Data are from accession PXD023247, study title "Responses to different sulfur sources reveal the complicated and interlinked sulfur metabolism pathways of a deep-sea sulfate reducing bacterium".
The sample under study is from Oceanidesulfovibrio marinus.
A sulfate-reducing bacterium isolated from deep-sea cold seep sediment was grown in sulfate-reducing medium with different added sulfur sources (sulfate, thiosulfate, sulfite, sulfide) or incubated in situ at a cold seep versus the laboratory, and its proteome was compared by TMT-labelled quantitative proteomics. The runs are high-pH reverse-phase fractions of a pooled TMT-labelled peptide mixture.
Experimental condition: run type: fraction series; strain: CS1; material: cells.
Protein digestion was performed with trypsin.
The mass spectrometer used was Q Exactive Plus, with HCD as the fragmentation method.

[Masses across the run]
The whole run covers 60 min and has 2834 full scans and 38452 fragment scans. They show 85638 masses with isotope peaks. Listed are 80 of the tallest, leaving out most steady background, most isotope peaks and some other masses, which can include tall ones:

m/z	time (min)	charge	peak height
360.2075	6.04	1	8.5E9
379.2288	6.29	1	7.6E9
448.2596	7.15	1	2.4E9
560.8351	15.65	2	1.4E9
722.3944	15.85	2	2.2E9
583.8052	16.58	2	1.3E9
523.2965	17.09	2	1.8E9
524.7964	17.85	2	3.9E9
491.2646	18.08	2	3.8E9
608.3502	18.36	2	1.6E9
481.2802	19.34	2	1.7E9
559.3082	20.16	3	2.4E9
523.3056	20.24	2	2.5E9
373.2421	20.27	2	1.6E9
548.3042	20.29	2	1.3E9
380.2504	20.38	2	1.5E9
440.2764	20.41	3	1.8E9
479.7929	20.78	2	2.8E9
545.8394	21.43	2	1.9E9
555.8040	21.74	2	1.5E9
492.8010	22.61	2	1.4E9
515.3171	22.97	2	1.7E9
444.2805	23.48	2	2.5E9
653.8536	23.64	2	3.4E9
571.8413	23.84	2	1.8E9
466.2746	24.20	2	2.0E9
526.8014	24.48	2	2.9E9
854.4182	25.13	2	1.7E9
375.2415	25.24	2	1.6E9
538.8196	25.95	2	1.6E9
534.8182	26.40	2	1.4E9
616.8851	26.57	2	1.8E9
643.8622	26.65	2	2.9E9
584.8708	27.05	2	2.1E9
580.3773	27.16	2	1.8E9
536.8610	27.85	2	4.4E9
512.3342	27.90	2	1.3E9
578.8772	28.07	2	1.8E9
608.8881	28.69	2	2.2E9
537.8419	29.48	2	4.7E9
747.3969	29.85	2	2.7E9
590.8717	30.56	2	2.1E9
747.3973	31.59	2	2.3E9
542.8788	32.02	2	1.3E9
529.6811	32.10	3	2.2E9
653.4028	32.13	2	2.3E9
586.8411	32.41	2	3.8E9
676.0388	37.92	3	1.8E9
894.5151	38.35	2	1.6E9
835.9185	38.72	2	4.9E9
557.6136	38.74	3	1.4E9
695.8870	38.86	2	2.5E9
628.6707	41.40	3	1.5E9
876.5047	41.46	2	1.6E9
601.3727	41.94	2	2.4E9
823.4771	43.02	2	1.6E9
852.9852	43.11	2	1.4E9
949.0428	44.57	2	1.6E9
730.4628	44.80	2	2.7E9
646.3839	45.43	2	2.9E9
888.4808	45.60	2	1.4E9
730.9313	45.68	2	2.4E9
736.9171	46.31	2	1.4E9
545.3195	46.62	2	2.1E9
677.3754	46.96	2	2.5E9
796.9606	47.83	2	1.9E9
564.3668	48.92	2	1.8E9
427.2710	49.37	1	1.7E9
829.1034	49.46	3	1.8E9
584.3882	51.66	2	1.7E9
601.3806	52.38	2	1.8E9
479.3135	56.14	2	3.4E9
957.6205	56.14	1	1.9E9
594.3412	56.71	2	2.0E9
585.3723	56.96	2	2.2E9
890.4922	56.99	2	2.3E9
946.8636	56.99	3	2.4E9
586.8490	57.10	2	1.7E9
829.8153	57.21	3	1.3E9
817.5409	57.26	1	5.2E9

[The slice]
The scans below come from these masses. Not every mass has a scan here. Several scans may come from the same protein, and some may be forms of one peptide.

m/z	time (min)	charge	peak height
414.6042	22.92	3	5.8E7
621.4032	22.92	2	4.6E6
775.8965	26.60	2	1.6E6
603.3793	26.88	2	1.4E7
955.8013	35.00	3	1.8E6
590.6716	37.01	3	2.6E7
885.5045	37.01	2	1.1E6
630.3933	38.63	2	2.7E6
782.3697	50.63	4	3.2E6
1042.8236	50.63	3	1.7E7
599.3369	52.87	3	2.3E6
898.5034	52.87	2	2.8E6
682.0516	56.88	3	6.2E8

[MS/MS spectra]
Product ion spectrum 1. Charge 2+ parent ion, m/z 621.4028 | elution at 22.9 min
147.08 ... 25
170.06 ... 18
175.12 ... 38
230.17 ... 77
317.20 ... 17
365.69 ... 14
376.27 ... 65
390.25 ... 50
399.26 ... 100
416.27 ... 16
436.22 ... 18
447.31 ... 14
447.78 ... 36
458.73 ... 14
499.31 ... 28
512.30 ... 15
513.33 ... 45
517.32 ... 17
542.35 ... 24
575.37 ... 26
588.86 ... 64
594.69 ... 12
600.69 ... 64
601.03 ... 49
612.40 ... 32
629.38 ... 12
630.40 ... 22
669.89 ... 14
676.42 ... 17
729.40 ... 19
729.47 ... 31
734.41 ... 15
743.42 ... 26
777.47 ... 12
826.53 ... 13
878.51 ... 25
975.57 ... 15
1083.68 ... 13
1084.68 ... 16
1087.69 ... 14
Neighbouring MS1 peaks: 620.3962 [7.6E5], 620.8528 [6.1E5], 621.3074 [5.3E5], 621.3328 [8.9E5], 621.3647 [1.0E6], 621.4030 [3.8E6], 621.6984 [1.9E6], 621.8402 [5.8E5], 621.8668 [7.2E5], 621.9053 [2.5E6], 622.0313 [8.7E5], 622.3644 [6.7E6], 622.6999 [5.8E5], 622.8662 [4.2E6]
Peptide candidates:
  (tmt)-SVTLVHK(tmt) [0.99]
Peaks accounted for: 230.17 [tag ion]; 317.20 [b1]; 376.27 [y1]; 416.27 [b2]; 499.31 [b3-H2O]; 513.33 [y2]; 517.32 [b3]; 612.40 [y3]; 630.40 [b4]; 729.47 [b5]; 826.53 [y5]

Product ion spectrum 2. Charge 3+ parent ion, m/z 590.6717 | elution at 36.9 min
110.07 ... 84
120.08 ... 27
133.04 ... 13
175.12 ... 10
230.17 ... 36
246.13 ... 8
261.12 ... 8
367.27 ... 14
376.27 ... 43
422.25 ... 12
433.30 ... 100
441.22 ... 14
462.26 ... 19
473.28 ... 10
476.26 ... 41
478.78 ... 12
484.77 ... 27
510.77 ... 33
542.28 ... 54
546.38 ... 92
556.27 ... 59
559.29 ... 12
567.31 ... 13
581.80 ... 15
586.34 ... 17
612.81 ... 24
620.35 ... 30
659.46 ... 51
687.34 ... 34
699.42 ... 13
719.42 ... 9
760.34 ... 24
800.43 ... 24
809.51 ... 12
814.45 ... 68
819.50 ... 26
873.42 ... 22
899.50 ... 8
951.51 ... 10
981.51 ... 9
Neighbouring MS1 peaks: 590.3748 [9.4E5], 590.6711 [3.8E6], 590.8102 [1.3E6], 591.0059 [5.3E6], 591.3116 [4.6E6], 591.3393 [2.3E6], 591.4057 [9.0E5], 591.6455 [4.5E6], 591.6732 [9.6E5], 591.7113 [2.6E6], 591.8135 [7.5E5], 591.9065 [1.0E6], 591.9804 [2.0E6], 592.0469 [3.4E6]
Peptide candidates:
  (tmt)-GELGIDHC(cam)LLGK(tmt) [0.99]
Peaks accounted for: 110.07 [imm. H]; 133.04 [imm. C(cam)]; 230.17 [tag ion]; 376.27 [y1]; 433.30 [y2]; 476.26 [b7++]; 478.78 [y6++]; 546.38 [y3]; 556.27 [b8++]; 586.34 [b4]; 612.81 [b9++]; 659.46 [y4]; 699.42 [b5]; 814.45 [b6]; 819.50 [y5]; 951.51 [b7]

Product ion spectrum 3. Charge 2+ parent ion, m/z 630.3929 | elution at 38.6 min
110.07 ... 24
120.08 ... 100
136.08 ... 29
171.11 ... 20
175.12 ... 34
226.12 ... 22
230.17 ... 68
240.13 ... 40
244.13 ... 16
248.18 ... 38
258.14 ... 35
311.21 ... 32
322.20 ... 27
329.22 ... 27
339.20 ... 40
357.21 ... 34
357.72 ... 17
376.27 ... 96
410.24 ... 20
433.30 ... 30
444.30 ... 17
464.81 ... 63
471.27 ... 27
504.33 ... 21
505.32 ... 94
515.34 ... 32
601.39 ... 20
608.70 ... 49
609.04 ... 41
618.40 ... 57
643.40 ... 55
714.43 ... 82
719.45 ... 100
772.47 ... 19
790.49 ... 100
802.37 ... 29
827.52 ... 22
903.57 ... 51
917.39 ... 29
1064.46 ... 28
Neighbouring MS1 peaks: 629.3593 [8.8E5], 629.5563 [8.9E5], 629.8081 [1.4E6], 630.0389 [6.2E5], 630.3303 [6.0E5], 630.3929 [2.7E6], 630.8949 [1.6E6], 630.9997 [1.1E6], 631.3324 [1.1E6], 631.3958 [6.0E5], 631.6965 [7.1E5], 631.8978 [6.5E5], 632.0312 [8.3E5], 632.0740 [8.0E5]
Peptide candidates:
  LGSVLATLEK(tmt) [0.99]
Peaks accounted for: 171.11 [b2]; 226.12 [int GSV-H2O]; 230.17 [tag ion]; 240.13 [b3-H2O]; 244.13 [int GSV]; 258.14 [b3]; 329.22 [a4]; 339.20 [b4-H2O]; 357.21 [b4]; 376.27 [y1]; 505.32 [y2]; 618.40 [y3]; 719.45 [y4]; 772.47 [y5-H2O]; 790.49 [y5]; 903.57 [y6]

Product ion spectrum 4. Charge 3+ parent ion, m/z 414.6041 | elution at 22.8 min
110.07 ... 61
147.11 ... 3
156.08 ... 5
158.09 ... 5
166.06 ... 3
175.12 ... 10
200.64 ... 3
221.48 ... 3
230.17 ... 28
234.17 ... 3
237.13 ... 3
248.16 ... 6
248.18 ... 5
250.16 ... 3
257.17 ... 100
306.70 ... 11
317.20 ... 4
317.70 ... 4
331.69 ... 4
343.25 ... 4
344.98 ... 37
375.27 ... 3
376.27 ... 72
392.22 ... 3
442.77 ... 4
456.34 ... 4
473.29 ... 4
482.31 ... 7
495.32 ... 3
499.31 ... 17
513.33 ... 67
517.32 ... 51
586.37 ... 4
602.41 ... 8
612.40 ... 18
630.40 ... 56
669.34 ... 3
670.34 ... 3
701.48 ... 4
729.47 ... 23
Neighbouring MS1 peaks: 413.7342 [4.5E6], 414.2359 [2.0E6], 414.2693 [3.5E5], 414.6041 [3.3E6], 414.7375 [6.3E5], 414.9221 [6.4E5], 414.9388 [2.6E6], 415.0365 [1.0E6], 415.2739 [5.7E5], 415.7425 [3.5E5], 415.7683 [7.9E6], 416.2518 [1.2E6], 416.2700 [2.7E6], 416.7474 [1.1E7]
Same neutral mass as scan 1, at another charge and at about the same time. Recurring here: scan 1's b1, b3, b4, b5, y1, y2 and y3.
Peptide candidates:
  (tmt)-SVTLVHK(tmt) [0.99]
Peaks accounted for: 110.07 [imm. H]; 230.17 [tag ion]; 237.13 [int VH]; 257.17 [y2++]; 306.70 [y3++]; 317.20 [b1]; 376.27 [y1]; 495.32 [y2-H2O]; 499.31 [b3-H2O]; 513.33 [y2]; 517.32 [b3]; 602.41 [a4]; 612.40 [y3]; 630.40 [b4]; 701.48 [a5]; 729.47 [b5]

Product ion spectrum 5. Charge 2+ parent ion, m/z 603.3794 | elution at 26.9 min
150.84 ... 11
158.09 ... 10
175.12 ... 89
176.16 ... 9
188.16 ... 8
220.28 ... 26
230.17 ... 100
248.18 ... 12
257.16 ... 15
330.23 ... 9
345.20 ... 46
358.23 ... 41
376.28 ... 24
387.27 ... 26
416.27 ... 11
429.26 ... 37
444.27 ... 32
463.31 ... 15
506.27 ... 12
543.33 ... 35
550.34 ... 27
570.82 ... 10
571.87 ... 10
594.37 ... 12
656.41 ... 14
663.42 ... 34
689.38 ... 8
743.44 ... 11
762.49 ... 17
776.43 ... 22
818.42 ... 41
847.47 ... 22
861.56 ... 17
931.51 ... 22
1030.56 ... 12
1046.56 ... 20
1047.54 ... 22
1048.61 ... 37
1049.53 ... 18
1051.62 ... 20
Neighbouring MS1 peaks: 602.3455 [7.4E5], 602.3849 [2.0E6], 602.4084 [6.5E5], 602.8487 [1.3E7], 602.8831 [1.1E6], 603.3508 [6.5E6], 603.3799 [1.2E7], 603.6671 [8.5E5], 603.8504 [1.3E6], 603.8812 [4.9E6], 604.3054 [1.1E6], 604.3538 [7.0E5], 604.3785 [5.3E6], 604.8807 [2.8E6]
Peptide candidates:
  (tmt)-DVVLSSK(tmt) [0.99]
Peaks accounted for: 230.17 [tag ion]; 345.20 [b1]; 376.28 [y1]; 416.27 [a2]; 444.27 [b2]; 463.31 [y2]; 543.33 [b3]; 550.34 [y3]; 594.37 [precursor-H2O++]; 656.41 [b4]; 663.42 [y4]; 743.44 [b5]; 762.49 [y5]; 861.56 [y6]

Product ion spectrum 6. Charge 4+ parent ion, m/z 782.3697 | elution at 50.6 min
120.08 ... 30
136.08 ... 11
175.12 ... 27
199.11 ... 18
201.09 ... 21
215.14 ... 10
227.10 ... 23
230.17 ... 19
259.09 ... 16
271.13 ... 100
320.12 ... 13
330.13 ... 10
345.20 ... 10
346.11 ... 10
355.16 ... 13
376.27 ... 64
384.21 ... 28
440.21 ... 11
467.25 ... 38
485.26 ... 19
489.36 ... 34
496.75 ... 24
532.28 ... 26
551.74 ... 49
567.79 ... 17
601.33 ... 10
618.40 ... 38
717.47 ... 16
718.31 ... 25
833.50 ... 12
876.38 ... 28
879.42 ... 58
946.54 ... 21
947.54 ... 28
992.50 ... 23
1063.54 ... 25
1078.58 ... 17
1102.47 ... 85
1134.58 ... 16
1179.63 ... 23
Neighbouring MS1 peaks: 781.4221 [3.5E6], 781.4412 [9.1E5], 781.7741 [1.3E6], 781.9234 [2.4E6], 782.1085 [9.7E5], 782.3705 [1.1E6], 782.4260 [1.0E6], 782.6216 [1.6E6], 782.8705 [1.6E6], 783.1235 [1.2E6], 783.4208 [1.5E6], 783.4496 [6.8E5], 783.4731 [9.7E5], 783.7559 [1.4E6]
Peptide candidates:
  (tmt)-QWGYDLAAEEFGDVTIPESAGENAGDR [0.90]
Peaks accounted for: 120.08 [imm. F]; 136.08 [imm. Y]; 175.12 [y1]; 230.17 [tag ion]; 320.12 [int FGD]; 330.13 [int AEE]; 551.74 [y11++]; 601.33 [b3]; 718.31 [y7]; 876.38 [y9]; 879.42 [b5]; 992.50 [b6]; 1063.54 [b7]; 1102.47 [y11]; 1134.58 [b8]

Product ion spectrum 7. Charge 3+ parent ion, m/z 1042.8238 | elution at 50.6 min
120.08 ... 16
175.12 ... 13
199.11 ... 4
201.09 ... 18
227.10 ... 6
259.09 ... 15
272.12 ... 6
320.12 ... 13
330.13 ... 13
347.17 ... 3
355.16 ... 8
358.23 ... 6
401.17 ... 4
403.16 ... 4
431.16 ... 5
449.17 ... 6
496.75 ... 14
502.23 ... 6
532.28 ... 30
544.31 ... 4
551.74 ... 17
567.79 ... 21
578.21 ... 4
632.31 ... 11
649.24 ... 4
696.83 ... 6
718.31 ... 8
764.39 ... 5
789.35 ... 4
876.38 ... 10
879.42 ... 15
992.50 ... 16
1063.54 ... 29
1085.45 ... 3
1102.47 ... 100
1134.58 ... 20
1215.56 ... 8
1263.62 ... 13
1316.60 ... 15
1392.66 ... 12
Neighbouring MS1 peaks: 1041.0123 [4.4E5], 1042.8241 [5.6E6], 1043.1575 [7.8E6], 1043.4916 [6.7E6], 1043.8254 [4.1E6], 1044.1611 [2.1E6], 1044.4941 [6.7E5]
The same neutral mass as scan 6, at another charge and at about the same time. Shared peaks include scan 6's b6, b7, b8, y1, y7, y9, y11 and y11++.
Peptide candidates:
  (tmt)-QWGYDLAAEEFGDVTIPESAGENAGDR [0.99]
Peaks accounted for: 120.08 [imm. F]; 175.12 [y1]; 199.11 [int PE-CO]; 201.09 [int AE]; 227.10 [int PE]; 259.09 [int EE]; 272.12 [int AAE]; 320.12 [int FGD]; 330.13 [int AEE]; 347.17 [y3]; 358.23 [b1]; 401.17 [int AAEE]; 449.17 [int EFGD]; 544.31 [b2]; 551.74 [y11++]; 718.31 [y7]; 764.39 [b4]; 789.35 [y8]; 876.38 [y9]; 879.42 [b5]; 992.50 [b6]; 1063.54 [b7]; 1085.45 [y11-NH3]; 1102.47 [y11]; 1134.58 [b8]; 1215.56 [y12]; 1263.62 [b9]; 1316.60 [y13]; 1392.66 [b10]

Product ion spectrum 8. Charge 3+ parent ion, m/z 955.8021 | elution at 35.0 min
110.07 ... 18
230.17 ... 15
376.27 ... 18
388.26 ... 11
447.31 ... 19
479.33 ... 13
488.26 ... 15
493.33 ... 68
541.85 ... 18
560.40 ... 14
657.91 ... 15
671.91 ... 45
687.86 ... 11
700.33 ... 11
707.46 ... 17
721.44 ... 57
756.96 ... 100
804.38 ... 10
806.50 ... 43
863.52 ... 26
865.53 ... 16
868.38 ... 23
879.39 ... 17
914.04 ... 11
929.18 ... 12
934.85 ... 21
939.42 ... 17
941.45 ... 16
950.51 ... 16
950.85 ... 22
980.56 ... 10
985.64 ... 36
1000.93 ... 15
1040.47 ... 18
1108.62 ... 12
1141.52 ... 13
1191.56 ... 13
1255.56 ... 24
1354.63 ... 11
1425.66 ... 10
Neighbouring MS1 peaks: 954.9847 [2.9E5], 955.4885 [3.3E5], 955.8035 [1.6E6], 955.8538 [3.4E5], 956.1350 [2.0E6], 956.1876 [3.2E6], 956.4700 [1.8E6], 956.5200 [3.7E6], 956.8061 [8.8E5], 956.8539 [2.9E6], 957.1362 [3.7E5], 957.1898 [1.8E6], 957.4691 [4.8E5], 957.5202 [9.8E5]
Peptide candidates:
  (tmt)-EEPDLEYEQEHEQDSAFLAK(tmt) [0.99]
Peaks accounted for: 110.07 [imm. H]; 230.17 [tag ion]; 376.27 [y1]; 447.31 [y2]; 488.26 [b2]; 560.40 [y3]; 687.86 [y10++]; 700.33 [b4]; 707.46 [y4]; 865.53 [y6]; 879.39 [b12++]; 980.56 [y7]; 1000.93 [b14++]; 1108.62 [y8]
Another precursor seems to contribute: (tmt)-STK(tmt)PLPPYVAVNTTAGTASEM(ox)TR/3 at m/z 956.19, with 868.38 [y8]; 939.42 [y9]; 985.64 [b5]; 1040.47 [y10]; 1141.52 [y11]; 1255.56 [y12]; 1354.63 [y13]; 1425.66 [y14]

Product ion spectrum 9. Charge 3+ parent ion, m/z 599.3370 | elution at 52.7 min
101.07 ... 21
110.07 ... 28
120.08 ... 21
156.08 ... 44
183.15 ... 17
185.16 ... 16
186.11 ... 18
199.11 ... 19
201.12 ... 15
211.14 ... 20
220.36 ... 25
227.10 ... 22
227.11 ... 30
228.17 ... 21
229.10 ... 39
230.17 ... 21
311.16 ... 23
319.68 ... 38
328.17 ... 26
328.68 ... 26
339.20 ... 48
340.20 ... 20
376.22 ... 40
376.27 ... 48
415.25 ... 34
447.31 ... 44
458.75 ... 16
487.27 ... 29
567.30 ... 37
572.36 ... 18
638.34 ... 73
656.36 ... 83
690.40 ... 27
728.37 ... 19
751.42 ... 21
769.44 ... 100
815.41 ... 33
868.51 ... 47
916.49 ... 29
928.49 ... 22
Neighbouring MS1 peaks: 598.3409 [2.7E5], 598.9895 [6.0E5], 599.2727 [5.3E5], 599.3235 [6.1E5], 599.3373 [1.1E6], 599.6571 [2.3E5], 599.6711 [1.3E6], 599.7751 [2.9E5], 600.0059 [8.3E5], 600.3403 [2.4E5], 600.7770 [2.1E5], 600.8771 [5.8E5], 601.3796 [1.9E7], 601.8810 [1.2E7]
Peptide candidates:
  (tmt)-ANPGSLVLSGAM(ox)LLAH [0.99]
Peaks accounted for: 110.07 [imm. H]; 156.08 [y1]; 201.12 [int SL]; 227.11 [y2]; 230.17 [tag ion]; 340.20 [y3]; 415.25 [b2]; 638.34 [b5-H2O]; 656.36 [b5]; 728.37 [y7]; 769.44 [b6]; 815.41 [y8]; 868.51 [b7]; 928.49 [y9]

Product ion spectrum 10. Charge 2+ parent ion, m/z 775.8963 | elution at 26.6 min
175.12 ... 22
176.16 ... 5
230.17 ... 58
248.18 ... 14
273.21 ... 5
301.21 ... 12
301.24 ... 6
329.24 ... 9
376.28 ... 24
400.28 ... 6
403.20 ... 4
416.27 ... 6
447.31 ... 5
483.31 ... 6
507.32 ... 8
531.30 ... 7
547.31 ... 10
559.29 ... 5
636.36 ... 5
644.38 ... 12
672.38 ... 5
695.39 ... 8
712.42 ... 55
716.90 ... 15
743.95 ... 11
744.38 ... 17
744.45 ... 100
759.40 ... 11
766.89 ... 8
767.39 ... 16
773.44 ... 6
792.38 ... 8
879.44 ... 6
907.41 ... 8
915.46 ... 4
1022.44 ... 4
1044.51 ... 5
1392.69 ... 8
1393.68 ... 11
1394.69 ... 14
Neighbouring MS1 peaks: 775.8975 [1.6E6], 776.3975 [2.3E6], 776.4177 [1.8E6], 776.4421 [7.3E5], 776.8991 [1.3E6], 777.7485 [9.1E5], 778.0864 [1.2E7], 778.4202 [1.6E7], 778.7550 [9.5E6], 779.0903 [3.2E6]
Peptide candidates:
  (tmt)-VSLN(deam)DSLSSQDR [0.99]
Peaks accounted for: 175.12 [y1]; 230.17 [tag ion]; 301.24 [a1]; 329.24 [b1]; 416.27 [b2]; 644.38 [b4]; 759.40 [b5]; 766.89 [precursor-H2O++]; 792.38 [y7]; 907.41 [y8]; 1022.44 [y9]

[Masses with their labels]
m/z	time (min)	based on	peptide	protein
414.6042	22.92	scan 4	(tmt)-SVTLVHK(tmt)	isocitrate dehydrogenase (NADP(+)) (A0ABX6NFC1)
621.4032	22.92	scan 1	(tmt)-SVTLVHK(tmt)	isocitrate dehydrogenase (NADP(+)) (A0ABX6NFC1)
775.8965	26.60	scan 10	(tmt)-VSLN(deam)DSLSSQDR	DNA repair protein RecN (A0ABX6NF48)
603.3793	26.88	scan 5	(tmt)-DVVLSSK(tmt)	HDOD domain-containing protein (A0ABX6NC28)
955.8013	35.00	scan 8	(tmt)-EEPDLEYEQEHEQDSAFLAK(tmt)	HDOD domain-containing protein (A0ABX6NC28)
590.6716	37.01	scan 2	(tmt)-GELGIDHC(cam)LLGK(tmt)	HDOD domain-containing protein (A0ABX6NC28)
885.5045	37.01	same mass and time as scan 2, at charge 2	(tmt)-GELGIDHC(cam)LLGK(tmt)	HDOD domain-containing protein (A0ABX6NC28)
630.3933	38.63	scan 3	LGSVLATLEK(tmt)	DNA repair protein RecN (A0ABX6NF48)
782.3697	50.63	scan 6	(tmt)-QWGYDLAAEEFGDVTIPESAGENAGDR	isocitrate dehydrogenase (NADP(+)) (A0ABX6NFC1)
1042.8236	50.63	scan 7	(tmt)-QWGYDLAAEEFGDVTIPESAGENAGDR	isocitrate dehydrogenase (NADP(+)) (A0ABX6NFC1)
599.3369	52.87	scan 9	(tmt)-ANPGSLVLSGAM(ox)LLAH	isocitrate dehydrogenase (NADP(+)) (A0ABX6NFC1)
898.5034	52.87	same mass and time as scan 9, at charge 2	(tmt)-ANPGSLVLSGAM(ox)LLAH	isocitrate dehydrogenase (NADP(+)) (A0ABX6NFC1)
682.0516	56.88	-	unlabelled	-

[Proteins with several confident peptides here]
- Scans 1, 4, 6, 7 and 9: 3 peptides of isocitrate dehydrogenase (NADP(+)) (E8L03_10170, A0ABX6NFC1). These scans cover residues 195-201, 214-240 and 317-332 of its 382 residues.
- Scans 2, 5 and 8: 3 peptides of HDOD domain-containing protein (E8L03_04065, A0ABX6NC28). These scans cover residues 58-77, 144-150 and 284-295 of its 396 residues.
- Scans 3 and 10: 2 peptides of DNA repair protein RecN (E8L03_05300, A0ABX6NF48). These scans cover residues 90-101 and 234-243 of its 544 residues.